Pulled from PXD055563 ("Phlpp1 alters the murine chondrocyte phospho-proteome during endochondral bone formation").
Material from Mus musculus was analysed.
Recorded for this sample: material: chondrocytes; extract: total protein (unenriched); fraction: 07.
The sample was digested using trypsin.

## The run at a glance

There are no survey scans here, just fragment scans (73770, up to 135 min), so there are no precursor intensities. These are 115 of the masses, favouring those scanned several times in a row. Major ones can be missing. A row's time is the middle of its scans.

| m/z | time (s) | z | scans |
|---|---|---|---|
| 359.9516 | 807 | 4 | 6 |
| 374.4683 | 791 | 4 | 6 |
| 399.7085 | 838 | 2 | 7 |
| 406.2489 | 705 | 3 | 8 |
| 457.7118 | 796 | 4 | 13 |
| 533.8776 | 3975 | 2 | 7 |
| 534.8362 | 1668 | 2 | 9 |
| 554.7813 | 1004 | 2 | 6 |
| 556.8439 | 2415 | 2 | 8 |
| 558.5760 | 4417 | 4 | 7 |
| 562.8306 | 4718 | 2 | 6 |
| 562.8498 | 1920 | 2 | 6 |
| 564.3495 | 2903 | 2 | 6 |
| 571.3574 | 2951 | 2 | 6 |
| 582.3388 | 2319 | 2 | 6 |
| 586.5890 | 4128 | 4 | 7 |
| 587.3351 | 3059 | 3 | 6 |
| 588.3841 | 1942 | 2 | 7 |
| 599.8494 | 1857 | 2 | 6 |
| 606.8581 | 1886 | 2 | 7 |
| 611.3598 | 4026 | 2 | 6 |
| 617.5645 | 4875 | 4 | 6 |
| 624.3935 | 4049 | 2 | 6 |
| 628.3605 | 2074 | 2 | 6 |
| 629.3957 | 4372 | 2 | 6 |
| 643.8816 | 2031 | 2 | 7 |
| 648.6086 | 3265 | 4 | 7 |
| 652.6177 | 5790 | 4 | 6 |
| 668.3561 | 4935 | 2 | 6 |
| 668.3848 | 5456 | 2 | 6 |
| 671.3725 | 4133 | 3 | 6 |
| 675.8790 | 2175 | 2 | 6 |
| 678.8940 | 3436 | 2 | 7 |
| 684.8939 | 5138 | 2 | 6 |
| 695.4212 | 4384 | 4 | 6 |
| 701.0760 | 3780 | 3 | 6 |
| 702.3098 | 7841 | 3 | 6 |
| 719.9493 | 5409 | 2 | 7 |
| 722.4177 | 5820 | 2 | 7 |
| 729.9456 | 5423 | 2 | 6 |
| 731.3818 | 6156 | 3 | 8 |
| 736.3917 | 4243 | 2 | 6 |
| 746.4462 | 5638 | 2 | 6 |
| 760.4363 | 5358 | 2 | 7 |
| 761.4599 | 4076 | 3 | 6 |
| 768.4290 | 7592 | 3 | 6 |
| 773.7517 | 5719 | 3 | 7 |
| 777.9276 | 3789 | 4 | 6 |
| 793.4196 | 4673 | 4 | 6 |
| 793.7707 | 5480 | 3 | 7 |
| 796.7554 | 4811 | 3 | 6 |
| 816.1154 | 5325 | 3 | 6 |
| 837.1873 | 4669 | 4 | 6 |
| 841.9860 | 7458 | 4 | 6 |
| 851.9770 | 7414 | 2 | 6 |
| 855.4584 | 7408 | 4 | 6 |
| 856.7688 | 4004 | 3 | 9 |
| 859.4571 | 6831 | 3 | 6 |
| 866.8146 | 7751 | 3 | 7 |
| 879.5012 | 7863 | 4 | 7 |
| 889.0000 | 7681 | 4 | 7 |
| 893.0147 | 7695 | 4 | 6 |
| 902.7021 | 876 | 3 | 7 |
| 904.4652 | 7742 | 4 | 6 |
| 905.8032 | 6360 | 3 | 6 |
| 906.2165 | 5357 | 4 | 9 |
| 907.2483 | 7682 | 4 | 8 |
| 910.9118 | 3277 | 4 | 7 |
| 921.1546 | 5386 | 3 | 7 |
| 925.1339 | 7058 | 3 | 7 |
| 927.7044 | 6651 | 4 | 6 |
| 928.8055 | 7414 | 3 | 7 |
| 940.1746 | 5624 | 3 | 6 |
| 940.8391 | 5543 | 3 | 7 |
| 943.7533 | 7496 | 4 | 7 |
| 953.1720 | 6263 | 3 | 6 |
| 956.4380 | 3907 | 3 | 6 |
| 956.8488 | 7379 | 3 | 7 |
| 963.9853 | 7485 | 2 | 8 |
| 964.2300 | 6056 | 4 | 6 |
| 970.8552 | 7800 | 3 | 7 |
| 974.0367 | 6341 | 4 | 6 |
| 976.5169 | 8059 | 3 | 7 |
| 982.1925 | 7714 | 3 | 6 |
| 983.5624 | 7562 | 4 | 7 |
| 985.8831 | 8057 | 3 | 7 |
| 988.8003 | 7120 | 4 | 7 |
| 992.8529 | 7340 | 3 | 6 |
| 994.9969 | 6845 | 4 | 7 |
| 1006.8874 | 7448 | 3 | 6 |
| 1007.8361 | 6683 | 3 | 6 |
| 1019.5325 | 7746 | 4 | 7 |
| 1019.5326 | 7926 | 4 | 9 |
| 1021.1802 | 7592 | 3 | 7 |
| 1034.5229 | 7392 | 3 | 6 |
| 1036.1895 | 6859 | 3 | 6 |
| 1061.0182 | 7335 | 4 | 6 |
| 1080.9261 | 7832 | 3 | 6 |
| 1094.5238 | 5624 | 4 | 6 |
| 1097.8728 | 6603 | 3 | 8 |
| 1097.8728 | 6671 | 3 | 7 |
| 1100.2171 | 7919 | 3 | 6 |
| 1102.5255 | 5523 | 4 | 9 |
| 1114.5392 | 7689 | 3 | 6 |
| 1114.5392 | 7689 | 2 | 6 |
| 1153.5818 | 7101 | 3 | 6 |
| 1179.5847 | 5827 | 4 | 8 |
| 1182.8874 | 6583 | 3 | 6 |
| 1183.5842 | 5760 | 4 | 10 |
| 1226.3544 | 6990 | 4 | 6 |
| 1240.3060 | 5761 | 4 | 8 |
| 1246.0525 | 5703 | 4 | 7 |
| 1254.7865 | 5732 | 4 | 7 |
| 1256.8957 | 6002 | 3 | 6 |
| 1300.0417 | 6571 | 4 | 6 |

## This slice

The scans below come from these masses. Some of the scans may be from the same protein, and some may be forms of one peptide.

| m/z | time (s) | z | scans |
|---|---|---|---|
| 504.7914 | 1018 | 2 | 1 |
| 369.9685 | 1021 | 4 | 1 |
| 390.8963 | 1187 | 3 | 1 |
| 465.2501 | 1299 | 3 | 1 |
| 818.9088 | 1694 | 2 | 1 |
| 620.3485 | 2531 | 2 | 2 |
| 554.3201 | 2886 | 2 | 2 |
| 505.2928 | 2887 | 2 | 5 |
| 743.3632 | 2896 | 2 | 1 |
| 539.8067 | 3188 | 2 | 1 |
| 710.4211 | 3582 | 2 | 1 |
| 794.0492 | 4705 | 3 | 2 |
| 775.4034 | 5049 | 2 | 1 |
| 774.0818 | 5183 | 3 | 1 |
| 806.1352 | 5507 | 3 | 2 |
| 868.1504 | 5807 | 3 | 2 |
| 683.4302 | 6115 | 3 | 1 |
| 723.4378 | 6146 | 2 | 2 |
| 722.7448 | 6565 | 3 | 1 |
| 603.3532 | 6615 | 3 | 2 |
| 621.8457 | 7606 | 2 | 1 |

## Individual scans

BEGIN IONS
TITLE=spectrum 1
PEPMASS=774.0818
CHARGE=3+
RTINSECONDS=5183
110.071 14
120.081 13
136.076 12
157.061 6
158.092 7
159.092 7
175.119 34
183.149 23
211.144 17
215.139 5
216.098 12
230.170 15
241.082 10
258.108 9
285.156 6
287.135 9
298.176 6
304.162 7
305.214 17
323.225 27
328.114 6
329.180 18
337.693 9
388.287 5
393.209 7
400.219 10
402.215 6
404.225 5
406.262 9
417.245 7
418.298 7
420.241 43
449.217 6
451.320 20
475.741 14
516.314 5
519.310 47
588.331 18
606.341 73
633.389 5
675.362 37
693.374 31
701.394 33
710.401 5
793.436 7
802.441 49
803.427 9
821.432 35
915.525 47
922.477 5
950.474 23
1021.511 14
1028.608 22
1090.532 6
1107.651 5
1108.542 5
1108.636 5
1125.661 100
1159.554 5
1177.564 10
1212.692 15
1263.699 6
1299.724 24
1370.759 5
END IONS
Ions assigned: y1 +R (175.119), y2 +E (304.162), y3 +L (417.245), y4 +V (516.314), y6 +GQ (701.394), y7 +T (802.441), y8 +L (915.525), y9 +L (1028.608), y10 +P (1125.661), y11 +S (1212.692), y12 +S (1299.724), y13 +A (1370.759), b1 +[TMTpro]-D (420.241), b2 +V (519.310), b3 +S (606.341), b4 +S (693.374), b5 +Q (821.432), b6 +E (950.474), b7 +A (1021.511), b8 +S (1108.542), y1-NH3 (158.092), y2-NH3 (287.135), y3-NH3 (400.219), y7-NH3^2+ (393.209), y10-H2O (1107.651), y10-NH3 (1108.636), b3-H2O (588.331), b4-H2O (675.362), b5-H2O (803.427), b8-H2O (1090.532), b9-H2O (1177.564), a5 (793.436), a6 (922.477), internal PL-CO (183.149), internal PL (211.144), internal LT (215.139), internal SQ (216.098), internal QE (258.108), internal GQV (285.156), internal SPL (298.176), cleaved tag (305.214)
Putative peptide: [TMTpro]-DVSSQEASSPLLTGQVLER (prob. 0.99)
From: Conserved oligomeric Golgi complex subunit 2 (Cog2, Q921L5)

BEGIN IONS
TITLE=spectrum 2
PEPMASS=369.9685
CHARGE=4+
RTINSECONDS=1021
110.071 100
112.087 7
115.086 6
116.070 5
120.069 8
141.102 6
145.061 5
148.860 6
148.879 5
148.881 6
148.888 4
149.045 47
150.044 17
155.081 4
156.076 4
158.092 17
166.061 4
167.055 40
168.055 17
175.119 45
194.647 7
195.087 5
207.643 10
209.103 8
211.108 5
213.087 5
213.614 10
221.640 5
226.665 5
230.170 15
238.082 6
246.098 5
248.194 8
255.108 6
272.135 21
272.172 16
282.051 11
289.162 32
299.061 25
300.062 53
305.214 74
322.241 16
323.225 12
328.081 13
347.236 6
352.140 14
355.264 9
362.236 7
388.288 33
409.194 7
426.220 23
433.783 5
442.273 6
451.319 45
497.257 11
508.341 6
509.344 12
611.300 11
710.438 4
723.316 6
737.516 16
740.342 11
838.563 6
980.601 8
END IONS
Ions assigned: y1 +R (175.119), y2 +N (289.162), y3 +H (426.220), y3^2+ (213.614), y4 +A (497.257), y5 +N (611.300), y6 +E (740.342), b1 +[TMTpro]-K[TMTpro] (737.516), b2^2+ +E (433.783), b3 +N (980.601), y1-NH3 (158.092), y2-NH3 (272.135), y3-NH3 (409.194), y6-NH3 (723.316), a2 (838.563), immonium H (110.071), immonium R-NH3 (112.087), cleaved tag (305.214)
Putative peptide: [TMTpro]-K[TMTpro]ENAHNR (prob. 0.99)
From: Melanoma inhibitory activity protein 2 (Mia2, Q91ZV0)

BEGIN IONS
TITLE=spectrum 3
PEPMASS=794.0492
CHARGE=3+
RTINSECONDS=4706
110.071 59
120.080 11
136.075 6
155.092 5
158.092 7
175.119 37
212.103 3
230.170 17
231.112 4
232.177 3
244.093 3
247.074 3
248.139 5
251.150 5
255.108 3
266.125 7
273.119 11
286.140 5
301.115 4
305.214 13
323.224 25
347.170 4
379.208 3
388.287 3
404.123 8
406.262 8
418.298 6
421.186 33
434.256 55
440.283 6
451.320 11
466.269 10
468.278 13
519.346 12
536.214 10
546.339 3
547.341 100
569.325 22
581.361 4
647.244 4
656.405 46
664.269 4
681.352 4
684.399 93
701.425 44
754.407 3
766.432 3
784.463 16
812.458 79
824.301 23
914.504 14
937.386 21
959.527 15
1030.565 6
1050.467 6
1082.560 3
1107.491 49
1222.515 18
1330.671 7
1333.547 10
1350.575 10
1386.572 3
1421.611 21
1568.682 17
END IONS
Ions assigned: y1 +R (175.119), y3 +MD (421.186), y4 +D (536.214), y5 +Q (664.269), y6 +C[Carbamidomethyl] (824.301), y7 +I (937.386), y8 +L (1050.467), y9 +G (1107.491), y10 +D (1222.515), y11 +Q (1350.575), y12 +A (1421.611), y13 +F (1568.682), b1 +[TMTpro]-E (434.256), b2 +L (547.341), b3 +H (684.399), b4 +Q (812.458), b5 +F (959.527), b6 +A (1030.565), b9 +QDG (1330.671), y1-NH3 (158.092), y2-NH3 (273.119), y5-NH3 (647.244), y11-NH3 (1333.547), a1 (406.262), a2 (519.346), a3 (656.405), a4 (784.463), internal QD (244.093), internal DM (247.074), internal LH (251.150), internal HQ (266.125), internal DGL (286.140), internal QDG (301.115), internal QFA (347.170), internal LHQ (379.208), internal C[Carbamidomethyl]QD (404.123), immonium H (110.071), immonium F (120.080), cleaved tag (305.214)
Putative peptide: [TMTpro]-ELHQFAQDGLIC[Carbamidomethyl]QDMDR (prob. 0.99)
From: Nucleoporin NUP188 (Nup188, Q6ZQH8)

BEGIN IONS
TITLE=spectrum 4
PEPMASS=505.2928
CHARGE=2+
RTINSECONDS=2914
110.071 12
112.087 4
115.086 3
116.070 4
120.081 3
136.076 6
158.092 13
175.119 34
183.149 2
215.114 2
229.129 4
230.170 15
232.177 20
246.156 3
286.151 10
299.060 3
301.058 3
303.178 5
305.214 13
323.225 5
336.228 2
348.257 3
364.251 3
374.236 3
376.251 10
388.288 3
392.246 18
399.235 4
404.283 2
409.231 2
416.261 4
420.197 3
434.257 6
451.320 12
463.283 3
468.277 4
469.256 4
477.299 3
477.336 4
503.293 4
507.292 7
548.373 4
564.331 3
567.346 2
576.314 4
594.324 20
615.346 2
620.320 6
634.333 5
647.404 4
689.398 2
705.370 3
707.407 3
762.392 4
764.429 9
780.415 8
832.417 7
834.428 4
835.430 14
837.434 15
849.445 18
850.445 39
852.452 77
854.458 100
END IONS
Ions assigned: y1 +R (175.119), y2 +A (246.156), y3 +G (303.178), y4 +I (416.261), y5 +S (503.293), y6 +M (634.333), b1 +[TMTpro]-A (376.251), b2 +M (507.292), b3 +S (594.324), b4 +I (707.407), b5 +G (764.429), y1-NH3 (158.092), y2-NH3 (229.129), y3-NH3 (286.151), y4-NH3 (399.235), b3-H2O (576.314), b4-H2O (689.398), a1 (348.257), immonium R-NH3 (112.087), cleaved tag (305.214)
Putative peptide: [TMTpro]-AMSIGAR (prob. 0.99)
From: Proteasome subunit alpha type-1 (Psma1, Q9R1P4)

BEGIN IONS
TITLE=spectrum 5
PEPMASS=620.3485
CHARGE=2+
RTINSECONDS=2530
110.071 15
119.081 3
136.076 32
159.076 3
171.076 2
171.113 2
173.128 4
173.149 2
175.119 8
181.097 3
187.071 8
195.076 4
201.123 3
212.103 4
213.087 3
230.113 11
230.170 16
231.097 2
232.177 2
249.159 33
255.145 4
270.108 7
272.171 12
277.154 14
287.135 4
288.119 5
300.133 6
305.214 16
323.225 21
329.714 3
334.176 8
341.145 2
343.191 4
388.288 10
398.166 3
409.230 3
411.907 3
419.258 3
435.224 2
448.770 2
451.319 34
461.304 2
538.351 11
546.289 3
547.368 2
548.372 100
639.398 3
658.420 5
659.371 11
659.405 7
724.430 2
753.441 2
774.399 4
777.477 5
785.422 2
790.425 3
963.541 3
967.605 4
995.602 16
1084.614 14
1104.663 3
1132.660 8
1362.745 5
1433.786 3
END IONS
Ions assigned: y1 +K[TMTpro] (451.319), y2 +P (548.372), y4 +TQ (777.477), y6 +GE (963.541), b2 +YL (277.154), b3 +G (334.176), y3-H2O (658.420), y3-NH3 (659.405), a2 (249.159), internal GE-CO (159.076), internal LG (171.113), internal GE (187.071), internal TQ-H2O (212.103), internal ET-H2O (213.087), internal TQ (230.113), internal ET (231.097), internal GET-H2O (270.108), internal GET (288.119), immonium Y (136.076), cleaved tag (305.214)
Putative peptide: YLGETQPK[TMTpro] (prob. 0.98)
From: Deoxynucleoside triphosphate triphosphohydrolase SAMHD1 (Samhd1, Q60710)

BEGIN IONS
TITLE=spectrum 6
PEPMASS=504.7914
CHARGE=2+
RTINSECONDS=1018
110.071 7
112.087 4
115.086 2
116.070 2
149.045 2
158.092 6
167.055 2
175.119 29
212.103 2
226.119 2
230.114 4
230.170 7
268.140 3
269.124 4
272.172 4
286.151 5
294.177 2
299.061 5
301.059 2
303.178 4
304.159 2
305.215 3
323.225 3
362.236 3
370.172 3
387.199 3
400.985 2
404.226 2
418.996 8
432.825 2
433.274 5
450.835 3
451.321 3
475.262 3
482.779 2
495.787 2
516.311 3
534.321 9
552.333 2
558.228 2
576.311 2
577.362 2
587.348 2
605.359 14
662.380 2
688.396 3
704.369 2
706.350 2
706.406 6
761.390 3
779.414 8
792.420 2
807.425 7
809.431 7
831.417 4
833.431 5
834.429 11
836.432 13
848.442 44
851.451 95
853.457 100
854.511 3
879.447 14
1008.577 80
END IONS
Ions assigned: y1 +R (175.119), y2 +Q (303.178), y3 +T (404.226), y4 +A (475.262), y5 +T (576.311), b1 +[TMTpro]-G (362.236), b2 +A (433.274), b3 +T (534.321), b4 +A (605.359), b5 +T (706.406), y1-NH3 (158.092), y2-NH3 (286.151), y3-NH3 (387.199), b3-H2O (516.311), b4-H2O (587.348), b5-H2O (688.396), a4 (577.362), parent-H2O^2+ (495.787), parent (1008.577), immonium R-NH3 (112.087), cleaved tag (305.215)
Putative peptide: [TMTpro]-GATATQR (prob. 0.90)
From: Transmembrane and coiled-coil domain-containing protein 3 (Tmco3, Q8BH01)

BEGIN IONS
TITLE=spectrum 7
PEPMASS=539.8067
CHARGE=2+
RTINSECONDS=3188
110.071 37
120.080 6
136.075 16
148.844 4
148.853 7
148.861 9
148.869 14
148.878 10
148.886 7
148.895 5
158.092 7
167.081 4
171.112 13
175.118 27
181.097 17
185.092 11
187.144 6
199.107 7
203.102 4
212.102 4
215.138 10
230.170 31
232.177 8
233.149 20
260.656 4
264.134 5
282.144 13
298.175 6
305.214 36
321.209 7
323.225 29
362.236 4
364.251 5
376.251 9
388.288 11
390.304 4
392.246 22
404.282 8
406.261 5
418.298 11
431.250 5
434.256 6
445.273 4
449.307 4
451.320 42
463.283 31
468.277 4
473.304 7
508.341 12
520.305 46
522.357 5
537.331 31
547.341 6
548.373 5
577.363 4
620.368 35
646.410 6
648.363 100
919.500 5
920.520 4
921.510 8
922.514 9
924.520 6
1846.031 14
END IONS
Ions assigned: y2 +TL (233.149), y4 +PT (431.250), b1 +[TMTpro]-S (392.246), b2 +A (463.283), b3 +G (520.305), b4 +Q (648.363), y2-H2O (215.138), b2-H2O (445.273), a1 (364.251), a4 (620.368), cleaved tag (305.214)
Putative peptide: [TMTpro]-SAGQPTTL (prob. 0.90)
From: LIM and calponin homology domains-containing protein 1 (Limch1, Q3UH68)

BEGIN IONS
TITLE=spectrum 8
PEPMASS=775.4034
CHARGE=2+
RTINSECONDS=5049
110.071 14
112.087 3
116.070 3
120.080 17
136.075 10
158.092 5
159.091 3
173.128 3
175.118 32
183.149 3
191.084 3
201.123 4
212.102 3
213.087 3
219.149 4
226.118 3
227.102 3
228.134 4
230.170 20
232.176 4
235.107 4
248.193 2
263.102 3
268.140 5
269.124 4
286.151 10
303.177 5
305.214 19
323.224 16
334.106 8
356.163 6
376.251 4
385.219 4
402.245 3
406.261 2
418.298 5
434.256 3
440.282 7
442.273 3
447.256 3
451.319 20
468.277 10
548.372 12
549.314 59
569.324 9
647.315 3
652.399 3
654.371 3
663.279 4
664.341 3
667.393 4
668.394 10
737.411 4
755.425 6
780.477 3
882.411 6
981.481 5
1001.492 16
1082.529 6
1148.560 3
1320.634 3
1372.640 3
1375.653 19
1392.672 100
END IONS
Ions assigned: y1 +R (175.118), y2 +Q (303.177), y3 +V (402.245), y4 +F (549.314), y5 +D (664.341), y7 +SM (882.411), y8 +V (981.481), y9 +T (1082.529), b1 +[TMTpro]-Y (468.277), b2 +T (569.324), b3 +V (668.394), b4 +S (755.425), b6 +MD (1001.492), b7 +F (1148.560), y1-NH3 (158.092), y2-NH3 (286.151), y3-NH3 (385.219), y5-NH3 (647.315), b4-H2O (737.411), a1 (440.282), internal TV-CO (173.128), internal TV (201.123), internal VQ (228.134), internal DF-CO (235.107), internal DF (263.102), internal SMD (334.106), immonium R-NH3 (112.087), immonium F (120.080), immonium Y (136.075), cleaved tag (305.214)
Putative peptide: [TMTpro]-YTVSMDFVQR (prob. 0.99)
From: Conserved oligomeric Golgi complex subunit 2 (Cog2, Q921L5)

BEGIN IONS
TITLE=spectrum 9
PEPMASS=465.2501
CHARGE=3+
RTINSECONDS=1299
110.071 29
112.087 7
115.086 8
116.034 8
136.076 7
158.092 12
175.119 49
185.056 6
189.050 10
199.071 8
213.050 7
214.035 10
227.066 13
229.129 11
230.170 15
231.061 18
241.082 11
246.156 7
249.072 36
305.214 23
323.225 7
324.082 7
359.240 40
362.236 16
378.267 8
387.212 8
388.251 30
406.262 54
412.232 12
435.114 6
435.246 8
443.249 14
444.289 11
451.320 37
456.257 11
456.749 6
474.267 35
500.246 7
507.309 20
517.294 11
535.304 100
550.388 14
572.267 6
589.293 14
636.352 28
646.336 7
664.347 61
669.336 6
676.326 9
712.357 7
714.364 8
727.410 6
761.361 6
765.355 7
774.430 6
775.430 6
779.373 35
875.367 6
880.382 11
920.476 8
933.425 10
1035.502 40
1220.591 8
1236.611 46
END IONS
Ions assigned: y1 +R (175.119), y2 +A (246.156), y3 +I (359.240), y4 +D (474.267), y5 +N[Deamidated] (589.293), y6 +S (676.326), y8 +EQ (933.425), b5 (920.476), b6 +D (1035.502), y1-NH3 (158.092), y2-NH3 (229.129), y4-H2O (456.257), y5-NH3 (572.267), immonium R-NH3 (112.087), cleaved tag (305.214)
Putative peptide: [TMTpro]-REQSN[Deamidated]DIAR (prob. 0.99)
From: Chromobox protein homolog 5 (Cbx5, Q61686)

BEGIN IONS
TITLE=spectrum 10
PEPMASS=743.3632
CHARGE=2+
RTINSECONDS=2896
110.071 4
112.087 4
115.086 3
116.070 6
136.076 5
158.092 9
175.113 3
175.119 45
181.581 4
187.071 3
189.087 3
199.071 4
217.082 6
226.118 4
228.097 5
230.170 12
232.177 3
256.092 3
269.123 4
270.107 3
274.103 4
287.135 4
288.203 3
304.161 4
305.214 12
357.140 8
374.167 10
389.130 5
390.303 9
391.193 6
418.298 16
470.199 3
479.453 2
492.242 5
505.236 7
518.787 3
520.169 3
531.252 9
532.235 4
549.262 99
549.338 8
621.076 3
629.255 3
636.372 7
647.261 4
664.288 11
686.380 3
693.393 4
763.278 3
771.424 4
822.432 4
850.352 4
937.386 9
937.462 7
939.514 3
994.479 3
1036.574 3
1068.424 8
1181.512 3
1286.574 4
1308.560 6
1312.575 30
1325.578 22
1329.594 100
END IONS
Ions assigned: y1 +R (175.119), y2 +E (304.161), y3 +S (391.193), y4 +T (492.242), y5 +G (549.262), y6 +D (664.288), y8 +GE (850.352), y9 +S (937.386), y10 +M (1068.424), b1 +[TMTpro]-L (418.298), b2 +M (549.338), b3 +S (636.372), b4 +G (693.393), b5 +E (822.432), b6 +D (937.462), b7 +G (994.479), y1-NH3 (158.092), y2-NH3 (287.135), y3-NH3 (374.167), y5-H2O (531.252), y5-NH3 (532.235), y6-NH3 (647.261), a1 (390.303), internal GE (187.071), internal TS (189.087), internal SE-H2O (199.071), internal SE (217.082), internal SGE-H2O (256.092), internal SGE (274.103), internal SGED (389.130), immonium R-NH3 (112.087), cleaved tag (305.214)
Putative peptide: [TMTpro]-LMSGEDGTSER (prob. 0.99)
From: LIM and calponin homology domains-containing protein 1 (Limch1, Q3UH68)

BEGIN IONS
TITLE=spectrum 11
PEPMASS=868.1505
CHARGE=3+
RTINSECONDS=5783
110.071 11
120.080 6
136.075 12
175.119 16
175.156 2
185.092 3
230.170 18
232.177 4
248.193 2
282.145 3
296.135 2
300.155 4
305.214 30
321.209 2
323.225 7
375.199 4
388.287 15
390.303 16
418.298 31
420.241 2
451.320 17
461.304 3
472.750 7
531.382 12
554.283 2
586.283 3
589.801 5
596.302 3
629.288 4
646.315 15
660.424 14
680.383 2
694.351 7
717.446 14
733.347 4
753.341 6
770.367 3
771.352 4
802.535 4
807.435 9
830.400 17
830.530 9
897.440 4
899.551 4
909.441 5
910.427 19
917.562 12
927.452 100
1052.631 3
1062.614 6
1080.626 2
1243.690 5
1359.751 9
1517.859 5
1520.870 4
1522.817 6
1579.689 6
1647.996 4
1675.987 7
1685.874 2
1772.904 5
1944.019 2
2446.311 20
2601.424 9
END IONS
Ions assigned: y1 +R (175.119), y3 +AE (375.199), y6 +PSS (646.315), y7 +S (733.347), y8 +P (830.400), y9 +P (927.452), y10 +K[TMTpro] (1359.751), y10^2+ (680.383), y11 +Y (1522.817), y12 +Y (1685.874), y13 +S (1772.904), b1 +[TMTpro]-L (418.298), b2 +L (531.382), b3 +E (660.424), b4 +G (717.446), b5 +L (830.530), b6 +S (917.562), b7 +Y (1080.626), b8 +Y (1243.690), b9 +K[TMTpro] (1675.987), y6-NH3 (629.288), y9-H2O (909.441), y9-NH3 (910.427), b6-H2O (899.551), b7-H2O (1062.614), a1 (390.303), a5 (802.535), a7 (1052.631), a9 (1647.996), internal PS (185.092), internal PPS (282.145), internal LEG (300.155), immonium Y (136.075), cleaved tag (305.214)
Putative peptide: [TMTpro]-LLEGLSYYK[TMTpro]PPSPSSAER (prob. 0.99)
From: Nucleoporin NUP188 (Nup188, Q6ZQH8)

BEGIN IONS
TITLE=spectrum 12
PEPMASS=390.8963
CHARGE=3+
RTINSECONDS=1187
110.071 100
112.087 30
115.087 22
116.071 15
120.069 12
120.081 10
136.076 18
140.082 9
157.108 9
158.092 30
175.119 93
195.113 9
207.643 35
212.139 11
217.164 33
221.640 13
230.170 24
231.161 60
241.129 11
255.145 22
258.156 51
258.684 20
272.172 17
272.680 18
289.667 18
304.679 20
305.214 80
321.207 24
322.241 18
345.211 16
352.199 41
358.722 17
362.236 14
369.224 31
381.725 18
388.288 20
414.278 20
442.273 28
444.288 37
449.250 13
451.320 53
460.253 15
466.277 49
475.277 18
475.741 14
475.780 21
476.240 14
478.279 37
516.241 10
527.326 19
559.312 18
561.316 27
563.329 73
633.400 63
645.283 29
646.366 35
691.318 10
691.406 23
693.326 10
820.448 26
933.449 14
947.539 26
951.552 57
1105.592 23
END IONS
Ions assigned: y1 +R (175.119), y2 +P (272.172), y3 +P (369.224), y4 +P (466.277), y5 +P (563.329), b1^2+ +[TMTpro]-R (231.161), b2^2+ +M[Oxidation] (304.679), y1-H2O (157.108), y1-NH3 (158.092), y2-NH3 (255.145), y3-NH3 (352.199), y4-NH3 (449.250), y6-CH4SO (646.366), immonium R-NH3 (112.087), cleaved tag (305.214)
Putative peptide: [TMTpro]-RM[Oxidation]PPPPR (prob. 0.99)
From: Serine/arginine repetitive matrix protein 1 (Srrm1, Q52KI8)

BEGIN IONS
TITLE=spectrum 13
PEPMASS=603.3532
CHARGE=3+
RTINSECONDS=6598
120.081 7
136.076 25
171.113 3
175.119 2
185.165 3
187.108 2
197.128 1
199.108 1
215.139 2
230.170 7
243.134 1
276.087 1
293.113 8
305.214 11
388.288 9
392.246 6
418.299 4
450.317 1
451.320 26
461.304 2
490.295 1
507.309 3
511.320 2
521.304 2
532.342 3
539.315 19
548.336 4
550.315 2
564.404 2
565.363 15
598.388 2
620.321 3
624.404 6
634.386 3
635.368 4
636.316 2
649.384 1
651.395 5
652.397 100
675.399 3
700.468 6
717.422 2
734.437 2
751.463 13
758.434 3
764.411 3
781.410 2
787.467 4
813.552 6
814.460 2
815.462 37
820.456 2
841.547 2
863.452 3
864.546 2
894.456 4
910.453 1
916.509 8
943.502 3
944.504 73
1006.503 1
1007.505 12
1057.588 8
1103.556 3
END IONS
Ions assigned: y1 +K[TMTpro] (451.320), y2 +N (565.363), y4 +VS (751.463), y5 +I (864.546), y8^2+ +LYE (635.368), b1 +[TMTpro]-S (392.246), b2 +F (539.315), b3 +L (652.397), b4 +Y (815.462), b5 +E (944.504), b6 +I (1057.588), y2-NH3 (548.336), y4-NH3 (734.437), b2-H2O (521.304), b3-H2O (634.386), a2 (511.320), a3 (624.404), a4 (787.467), a5 (916.509), internal VS (187.108), internal EI-CO (215.139), internal EI (243.134), internal YE (293.113), immonium F (120.081), immonium Y (136.076), cleaved tag (305.214)
Putative peptide: [TMTpro]-SFLYEIVSNK[TMTpro] (prob. 0.99)
From: Deoxynucleoside triphosphate triphosphohydrolase SAMHD1 (Samhd1, Q60710)

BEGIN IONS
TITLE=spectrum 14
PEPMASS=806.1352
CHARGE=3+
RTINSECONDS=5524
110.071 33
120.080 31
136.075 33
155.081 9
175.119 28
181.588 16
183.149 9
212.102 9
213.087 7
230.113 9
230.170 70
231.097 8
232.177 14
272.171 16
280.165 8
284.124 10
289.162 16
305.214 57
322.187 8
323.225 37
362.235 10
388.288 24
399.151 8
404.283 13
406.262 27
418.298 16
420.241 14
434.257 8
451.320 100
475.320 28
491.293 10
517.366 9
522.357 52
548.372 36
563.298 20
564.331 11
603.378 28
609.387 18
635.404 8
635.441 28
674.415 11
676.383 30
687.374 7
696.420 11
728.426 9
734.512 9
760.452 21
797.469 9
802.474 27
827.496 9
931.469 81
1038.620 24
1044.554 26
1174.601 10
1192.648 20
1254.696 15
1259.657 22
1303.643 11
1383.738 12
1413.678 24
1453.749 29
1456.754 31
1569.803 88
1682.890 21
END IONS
Ions assigned: y1 +K[TMTpro] (451.320), y2 +A (522.357), y3 +L (635.441), y4 +V (734.512), b1 +[TMTpro]-W (491.293), b3 +K[TMTpro]D (1038.620), b5 +TD (1254.696), b6 +E (1383.738), b8 +AD (1569.803), b9 +L (1682.890), cleaved tag (305.214)
Putative peptide: [TMTpro]-WK[TMTpro]DTDEADLVLAK[TMTpro] (prob. 0.99)
From: Chromobox protein homolog 5 (Cbx5, Q61686)

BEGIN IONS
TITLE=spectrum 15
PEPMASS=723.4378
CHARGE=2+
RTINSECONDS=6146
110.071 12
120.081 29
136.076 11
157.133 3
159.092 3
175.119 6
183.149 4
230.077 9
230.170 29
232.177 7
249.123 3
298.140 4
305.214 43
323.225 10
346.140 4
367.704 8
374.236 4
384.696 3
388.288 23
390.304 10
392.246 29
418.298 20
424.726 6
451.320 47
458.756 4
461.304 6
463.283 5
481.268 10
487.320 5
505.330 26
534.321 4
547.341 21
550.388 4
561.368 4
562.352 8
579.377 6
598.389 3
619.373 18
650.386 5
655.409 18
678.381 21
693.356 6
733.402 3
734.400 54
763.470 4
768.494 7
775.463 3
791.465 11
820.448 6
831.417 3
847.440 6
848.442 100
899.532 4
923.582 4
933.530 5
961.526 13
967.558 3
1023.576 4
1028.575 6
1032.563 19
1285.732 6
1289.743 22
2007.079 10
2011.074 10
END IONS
Ions assigned: y1 +K[TMTpro] (451.320), y2 +F (598.389), y3 +G (655.409), y4 +I (768.494), y5 +M (899.532), y6 +E (1028.575), b1 +[TMTpro]-L (418.298), b2 +E (547.341), b3 +M (678.381), b4 +I (791.465), a1 (390.304), a3 (650.386), a4 (763.470), immonium F (120.081), cleaved tag (305.214)
Putative peptide: [TMTpro]-LEMIGFK[TMTpro] (prob. 0.99)
From: Conserved oligomeric Golgi complex subunit 2 (Cog2, Q921L5)

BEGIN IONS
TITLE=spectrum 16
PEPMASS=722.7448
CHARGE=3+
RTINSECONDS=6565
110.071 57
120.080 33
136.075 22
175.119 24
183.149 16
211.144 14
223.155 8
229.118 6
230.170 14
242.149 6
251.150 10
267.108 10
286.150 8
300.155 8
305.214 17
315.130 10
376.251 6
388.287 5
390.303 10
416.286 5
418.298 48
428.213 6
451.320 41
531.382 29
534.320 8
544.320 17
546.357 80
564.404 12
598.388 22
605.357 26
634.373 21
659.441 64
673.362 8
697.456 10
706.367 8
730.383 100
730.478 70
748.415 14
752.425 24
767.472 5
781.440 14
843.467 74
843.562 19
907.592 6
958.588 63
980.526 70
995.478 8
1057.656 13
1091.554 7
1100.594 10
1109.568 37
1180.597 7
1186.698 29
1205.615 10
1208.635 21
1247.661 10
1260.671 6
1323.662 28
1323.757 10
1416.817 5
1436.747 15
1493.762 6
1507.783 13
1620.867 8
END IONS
Ions assigned: y1 +R (175.119), y4 +QIQ (544.320), y5 +E (673.362), y6 +G (730.383), y7 +L (843.467), y8 +H (980.526), y9 +E (1109.568), y10 +V (1208.635), y11 +D (1323.662), y12 +L (1436.747), y13 +A (1507.783), y14 +L (1620.867), b1 +[TMTpro]-L (418.298), b2 +Q (546.357), b3 +L (659.441), b4 +A (730.478), b5 +L (843.562), b6 +D (958.588), b7 +V (1057.656), b8 +E (1186.698), b9 +H (1323.757), y2-NH3 (286.150), y9-H2O (1091.554), a1 (390.303), internal HL-CO (223.155), internal LD (229.118), internal QL (242.149), internal HL (251.150), internal EH (267.108), internal ALD (300.155), internal GEQ (315.130), internal LGEQ (428.213), immonium H (110.071), cleaved tag (305.214)
Putative peptide: [TMTpro]-LQLALDVEHLGEQIQR (prob. 0.99)
From: Conserved oligomeric Golgi complex subunit 2 (Cog2, Q921L5)

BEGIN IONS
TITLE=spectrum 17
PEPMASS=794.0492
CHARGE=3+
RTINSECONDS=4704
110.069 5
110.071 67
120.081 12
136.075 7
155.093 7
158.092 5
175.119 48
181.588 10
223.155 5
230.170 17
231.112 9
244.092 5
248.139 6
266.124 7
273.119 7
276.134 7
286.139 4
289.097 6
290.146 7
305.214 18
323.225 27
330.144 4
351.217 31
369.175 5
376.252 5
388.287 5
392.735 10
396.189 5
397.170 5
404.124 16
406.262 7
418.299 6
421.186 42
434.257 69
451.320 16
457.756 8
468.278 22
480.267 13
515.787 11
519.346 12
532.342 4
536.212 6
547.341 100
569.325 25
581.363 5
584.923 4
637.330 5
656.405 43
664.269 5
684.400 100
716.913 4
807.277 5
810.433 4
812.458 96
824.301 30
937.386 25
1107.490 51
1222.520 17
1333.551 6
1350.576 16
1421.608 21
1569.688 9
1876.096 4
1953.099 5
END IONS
The same precursor as scan 3 and at about the same time. Recurring here: scan 3's y4, y5, y6, y7, y9, y10, y11 and y12.
Ions assigned: y1 +R (175.119), y2 +D (290.146), y3 +M (421.186), y4 +D (536.212), y5 +Q (664.269), y6 +C[Carbamidomethyl] (824.301), y7 +I (937.386), y9 +GL (1107.490), y10 +D (1222.520), y11 +Q (1350.576), y12 +A (1421.608), b1 +[TMTpro]-E (434.257), b2 +L (547.341), b3 +H (684.400), b4 +Q (812.458), b5^2+ +F (480.267), b6^2+ +A (515.787), b8^2+ +QD (637.330), y1-NH3 (158.092), y2-NH3 (273.119), y6-NH3 (807.277), y11-NH3 (1333.551), a1 (406.262), a2 (519.346), a3 (656.405), internal QD (244.092), internal QF-CO (248.139), internal HQ (266.124), internal QF (276.134), internal DGL (286.139), internal C[Carbamidomethyl]Q (289.097), internal C[Carbamidomethyl]QD (404.124), immonium H (110.071), immonium F (120.081), cleaved tag (305.214)
Putative peptide: [TMTpro]-ELHQFAQDGLIC[Carbamidomethyl]QDMDR (prob. 0.99)
From: Nucleoporin NUP188 (Nup188, Q6ZQH8)

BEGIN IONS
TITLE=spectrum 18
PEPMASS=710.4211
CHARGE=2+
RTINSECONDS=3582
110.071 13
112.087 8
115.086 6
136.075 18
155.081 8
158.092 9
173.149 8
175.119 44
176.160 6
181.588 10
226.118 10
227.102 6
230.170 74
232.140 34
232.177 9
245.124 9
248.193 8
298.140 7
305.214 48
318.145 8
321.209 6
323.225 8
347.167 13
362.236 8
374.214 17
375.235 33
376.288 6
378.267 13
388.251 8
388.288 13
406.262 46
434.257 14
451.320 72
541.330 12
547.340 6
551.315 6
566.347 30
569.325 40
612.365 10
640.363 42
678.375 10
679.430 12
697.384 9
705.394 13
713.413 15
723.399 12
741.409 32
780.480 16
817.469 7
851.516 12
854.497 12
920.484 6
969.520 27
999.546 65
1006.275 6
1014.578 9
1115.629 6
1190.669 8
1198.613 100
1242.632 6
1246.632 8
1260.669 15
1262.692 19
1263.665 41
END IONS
Ions assigned: y1 +K[TMTpro] (451.320), y2 +D (566.347), y3 +I (679.430), y4 +T (780.480), y5 +A (851.516), y6 +Y (1014.578), b1 +[TMTpro]-T (406.262), b2 +Y (569.325), b3 +A (640.363), b4 +T (741.409), b5 +I (854.497), b6 +D (969.520), b2-H2O (551.315), b4-H2O (723.399), a1 (378.267), a2 (541.330), a3 (612.365), a4 (713.413), immonium Y (136.075), cleaved tag (305.214)
Putative peptide: [TMTpro]-TYATIDK[TMTpro] (prob. 0.99)
From: Conserved oligomeric Golgi complex subunit 2 (Cog2, Q921L5)

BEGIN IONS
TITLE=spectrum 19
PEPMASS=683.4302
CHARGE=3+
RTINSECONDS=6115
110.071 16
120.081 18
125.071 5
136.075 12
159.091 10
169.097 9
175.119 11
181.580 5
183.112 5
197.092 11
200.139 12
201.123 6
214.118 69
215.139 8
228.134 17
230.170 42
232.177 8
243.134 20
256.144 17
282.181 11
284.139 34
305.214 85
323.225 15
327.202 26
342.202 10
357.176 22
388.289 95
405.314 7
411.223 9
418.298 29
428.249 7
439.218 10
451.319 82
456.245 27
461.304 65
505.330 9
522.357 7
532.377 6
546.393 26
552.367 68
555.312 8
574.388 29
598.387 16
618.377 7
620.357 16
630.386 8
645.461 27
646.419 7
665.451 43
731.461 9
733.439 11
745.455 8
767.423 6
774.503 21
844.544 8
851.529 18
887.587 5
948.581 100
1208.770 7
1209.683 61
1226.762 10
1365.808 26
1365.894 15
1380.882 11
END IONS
Ions assigned: y1 +K[TMTpro] (451.319), y2 +T (552.367), y3 +I (665.451), y4 +W (851.529), y5 +P (948.581), y6 +K[TMTpro] (1380.882), b2 +VN (214.118), b3 +L (327.202), b4 +E (456.245), b5 +V (555.312), b2-NH3 (197.092), b4-NH3 (439.218), b9-H2O (1365.808), a4 (428.249), internal LEV (342.202), internal NLE (357.176), internal VIK[TMTpro] (645.461), internal EVIK[TMTpro] (774.503), immonium W (159.091), cleaved tag (305.214)
Putative peptide: VNLEVIK[TMTpro]PWITK[TMTpro] (prob. 0.99)
From: Serine/arginine repetitive matrix protein 1 (Srrm1, Q52KI8)

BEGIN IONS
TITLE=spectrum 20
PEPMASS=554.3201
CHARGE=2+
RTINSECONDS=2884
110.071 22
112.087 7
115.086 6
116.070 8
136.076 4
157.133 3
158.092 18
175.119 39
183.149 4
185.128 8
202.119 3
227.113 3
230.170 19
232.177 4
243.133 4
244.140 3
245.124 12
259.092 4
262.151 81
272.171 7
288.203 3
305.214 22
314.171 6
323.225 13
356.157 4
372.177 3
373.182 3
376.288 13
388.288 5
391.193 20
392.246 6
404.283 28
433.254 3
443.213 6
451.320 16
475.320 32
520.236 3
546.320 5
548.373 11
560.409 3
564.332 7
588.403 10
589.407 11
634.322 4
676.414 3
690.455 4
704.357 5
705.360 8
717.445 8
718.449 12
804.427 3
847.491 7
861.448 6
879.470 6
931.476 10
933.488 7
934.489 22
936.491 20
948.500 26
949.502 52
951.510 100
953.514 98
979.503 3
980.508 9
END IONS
Ions assigned: y1 +R (175.119), y2 +S (262.151), y3 +E (391.193), y4 +E (520.236), y6 +AL (704.357), b1 +[TMTpro]-V (404.283), b2 +A (475.320), b3 +L (588.403), b4 +E (717.445), y1-NH3 (158.092), y2-H2O (244.140), y2-NH3 (245.124), y3-H2O (373.182), a1 (376.288), a3 (560.409), internal ALE (314.171), internal LEE (372.177), internal ALEE (443.213), immonium R-NH3 (112.087), cleaved tag (305.214)
Putative peptide: [TMTpro]-VALEESR (prob. 0.99)
From: Melanoma inhibitory activity protein 2 (Mia2, Q91ZV0)

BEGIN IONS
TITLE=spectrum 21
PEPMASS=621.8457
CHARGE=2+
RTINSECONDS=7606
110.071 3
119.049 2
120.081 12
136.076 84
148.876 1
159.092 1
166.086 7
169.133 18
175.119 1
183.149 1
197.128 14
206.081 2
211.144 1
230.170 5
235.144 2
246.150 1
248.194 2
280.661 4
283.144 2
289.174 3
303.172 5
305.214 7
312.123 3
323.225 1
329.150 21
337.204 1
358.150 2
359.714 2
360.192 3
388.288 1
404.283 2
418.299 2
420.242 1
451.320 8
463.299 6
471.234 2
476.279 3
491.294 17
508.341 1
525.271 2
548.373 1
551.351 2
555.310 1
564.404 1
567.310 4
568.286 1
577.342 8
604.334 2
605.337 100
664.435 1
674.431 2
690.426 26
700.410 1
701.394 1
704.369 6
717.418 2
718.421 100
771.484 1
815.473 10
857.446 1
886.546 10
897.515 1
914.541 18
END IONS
Ions assigned: y1 +F (166.086), y2 +Y (329.150), y4 +PV (525.271), b1 +[TMTpro]-W (491.294), b2 +N (605.337), b3 +L (718.421), b4 +P (815.473), b5 +V (914.541), b3-H2O (700.410), b3-NH3 (701.394), b5-NH3 (897.515), a1 (463.299), a2 (577.342), a3 (690.426), a5 (886.546), internal PV-CO (169.133), internal LP-CO (183.149), internal PV (197.128), internal LP (211.144), internal PVY (360.192), immonium F (120.081), immonium Y (136.076), immonium W (159.092), cleaved tag (305.214)
Putative peptide: [TMTpro]-WNLPVYF (prob. 0.99)
From: Conserved oligomeric Golgi complex subunit 2 (Cog2, Q921L5)

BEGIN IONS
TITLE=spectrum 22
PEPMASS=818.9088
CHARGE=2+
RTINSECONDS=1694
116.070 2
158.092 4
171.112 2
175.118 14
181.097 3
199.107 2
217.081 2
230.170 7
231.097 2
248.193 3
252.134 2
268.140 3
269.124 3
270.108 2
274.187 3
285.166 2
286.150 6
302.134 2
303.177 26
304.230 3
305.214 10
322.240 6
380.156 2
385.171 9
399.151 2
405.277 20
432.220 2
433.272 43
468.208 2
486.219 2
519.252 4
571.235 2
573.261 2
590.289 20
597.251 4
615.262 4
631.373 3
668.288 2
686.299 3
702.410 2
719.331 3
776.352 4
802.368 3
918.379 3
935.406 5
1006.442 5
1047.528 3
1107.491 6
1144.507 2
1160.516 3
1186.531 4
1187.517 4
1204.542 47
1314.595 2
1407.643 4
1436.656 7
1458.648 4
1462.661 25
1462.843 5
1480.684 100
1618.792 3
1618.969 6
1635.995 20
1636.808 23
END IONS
Ions assigned: y1 +R (175.118), y2 +Q (303.177), y3 +E (432.220), y4 +S (519.252), y5 +A (590.289), y6 +E (719.331), y8 +DT (935.406), y8^2+ (468.208), y9 +A (1006.442), y10 +T (1107.491), y11 +P (1204.542), b1 +[TMTpro]-Q (433.272), b3 +PT (631.373), b4 +A (702.410), b7 +DTE (1047.528), y1-NH3 (158.092), y2-H2O (285.166), y2-NH3 (286.150), y5-NH3 (573.261), y7-H2O (802.368), y8-NH3 (918.379), y11-H2O (1186.531), y11-NH3 (1187.517), a1 (405.277), parent (1636.808), internal PT-CO (171.112), internal PT-H2O (181.097), internal PT (199.107), internal DT (217.081), internal TE (231.097), internal TEA (302.134), internal PTAD (385.171), internal PTADT (486.219), internal PTADTE (615.262), cleaved tag (305.214)
Putative peptide: [TMTpro]-QPTADTEASEQR (prob. 0.99)
From: Nucleoporin NUP188 (Nup188, Q6ZQH8)

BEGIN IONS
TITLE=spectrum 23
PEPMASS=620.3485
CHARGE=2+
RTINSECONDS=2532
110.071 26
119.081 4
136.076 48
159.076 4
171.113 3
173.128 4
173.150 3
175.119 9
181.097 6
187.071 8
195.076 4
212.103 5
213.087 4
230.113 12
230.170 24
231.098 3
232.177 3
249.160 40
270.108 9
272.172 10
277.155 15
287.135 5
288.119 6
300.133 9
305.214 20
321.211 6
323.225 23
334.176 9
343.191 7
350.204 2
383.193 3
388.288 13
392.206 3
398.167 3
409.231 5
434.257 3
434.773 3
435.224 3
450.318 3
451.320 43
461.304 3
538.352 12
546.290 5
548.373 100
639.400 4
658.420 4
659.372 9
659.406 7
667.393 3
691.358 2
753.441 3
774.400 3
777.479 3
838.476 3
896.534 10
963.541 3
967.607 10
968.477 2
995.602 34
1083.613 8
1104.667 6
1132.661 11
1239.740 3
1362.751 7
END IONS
The same precursor as scan 5 and at about the same time. Recurring here: scan 5's b2, b3, y1, y2, y4 and y6.
Ions assigned: y1 +K[TMTpro] (451.320), y2 +P (548.373), y4 +TQ (777.479), y6 +GE (963.541), b2 +YL (277.155), b3 +G (334.176), y3-H2O (658.420), y3-NH3 (659.406), a2 (249.160), internal GE-CO (159.076), internal LG (171.113), internal GE (187.071), internal TQ-H2O (212.103), internal ET-H2O (213.087), internal TQ (230.113), internal ET (231.098), internal GET-H2O (270.108), internal GET (288.119), immonium Y (136.076), cleaved tag (305.214)
Putative peptide: YLGETQPK[TMTpro] (prob. 0.98)
From: Deoxynucleoside triphosphate triphosphohydrolase SAMHD1 (Samhd1, Q60710)

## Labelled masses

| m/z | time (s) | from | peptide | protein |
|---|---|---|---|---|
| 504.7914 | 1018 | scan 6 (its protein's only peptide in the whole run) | [TMTpro]-GATATQR | Tmco3 (rests on one peptide) |
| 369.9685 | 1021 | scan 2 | [TMTpro]-K[TMTpro]ENAHNR | Mia2 |
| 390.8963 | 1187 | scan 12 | [TMTpro]-RM[Oxidation]PPPPR | Srrm1 |
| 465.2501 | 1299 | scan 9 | [TMTpro]-REQSN[Deamidated]DIAR | Cbx5 |
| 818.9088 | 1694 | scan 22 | [TMTpro]-QPTADTEASEQR | Nup188 |
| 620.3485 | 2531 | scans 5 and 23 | YLGETQPK[TMTpro] | Samhd1 |
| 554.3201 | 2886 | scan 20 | [TMTpro]-VALEESR | Mia2 |
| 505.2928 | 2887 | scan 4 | [TMTpro]-AMSIGAR | Psma1 |
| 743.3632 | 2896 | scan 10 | [TMTpro]-LMSGEDGTSER | Limch1 |
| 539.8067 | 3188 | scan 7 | [TMTpro]-SAGQPTTL | Limch1 |
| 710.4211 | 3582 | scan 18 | [TMTpro]-TYATIDK[TMTpro] | Cog2 |
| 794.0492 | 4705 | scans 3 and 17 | [TMTpro]-ELHQFAQDGLIC[Carbamidomethyl]QDMDR | Nup188 |
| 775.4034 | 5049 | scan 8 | [TMTpro]-YTVSMDFVQR | Cog2 |
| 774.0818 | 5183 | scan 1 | [TMTpro]-DVSSQEASSPLLTGQVLER | Cog2 |
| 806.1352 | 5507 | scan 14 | [TMTpro]-WK[TMTpro]DTDEADLVLAK[TMTpro] | Cbx5 |
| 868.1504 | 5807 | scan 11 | [TMTpro]-LLEGLSYYK[TMTpro]PPSPSSAER | Nup188 |
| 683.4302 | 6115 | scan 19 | VNLEVIK[TMTpro]PWITK[TMTpro] | Srrm1 |
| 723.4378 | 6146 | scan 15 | [TMTpro]-LEMIGFK[TMTpro] | Cog2 |
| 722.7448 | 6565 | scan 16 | [TMTpro]-LQLALDVEHLGEQIQR | Cog2 |
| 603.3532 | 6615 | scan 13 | [TMTpro]-SFLYEIVSNK[TMTpro] | Samhd1 |
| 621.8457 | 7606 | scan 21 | [TMTpro]-WNLPVYF | Cog2 |

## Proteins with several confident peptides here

- Scans 1, 8, 15, 16, 18 and 21: 6 peptides of Conserved oligomeric Golgi complex subunit 2 (Cog2, Q921L5). These scans cover residues 154-172, 233-239, 344-353, 380-386, 530-536 and 686-701 of its 731 residues.
- Scans 2 and 20: 2 peptides of Melanoma inhibitory activity protein 2 (Mia2, Q91ZV0). These scans cover residues 841-847 and 1074-1080 of its 1396 residues.
- Scans 3, 11, 17 and 22: 3 peptides of Nucleoporin NUP188 (Nup188, Q6ZQH8). These scans cover residues 43-60, 292-308 and 1544-1555 of its 1759 residues.
- Scans 5, 13 and 23: 2 peptides of Deoxynucleoside triphosphate triphosphohydrolase SAMHD1 (Samhd1, Q60710). These scans cover residues 327-336 and 499-506 of its 658 residues.
- Scans 7 and 10: 2 peptides of LIM and calponin homology domains-containing protein 1 (Limch1, Q3UH68). These scans cover residues 395-405 and 1050-1057 of its 1057 residues.
- Scans 9 and 14: 2 peptides of Chromobox protein homolog 5 (Cbx5, Q61686). These scans cover residues 107-115 and 142-154 of its 191 residues.
- Scans 12 and 19: 2 peptides of Serine/arginine repetitive matrix protein 1 (Srrm1, Q52KI8). These scans cover residues 43-54 and 329-335 of its 946 residues.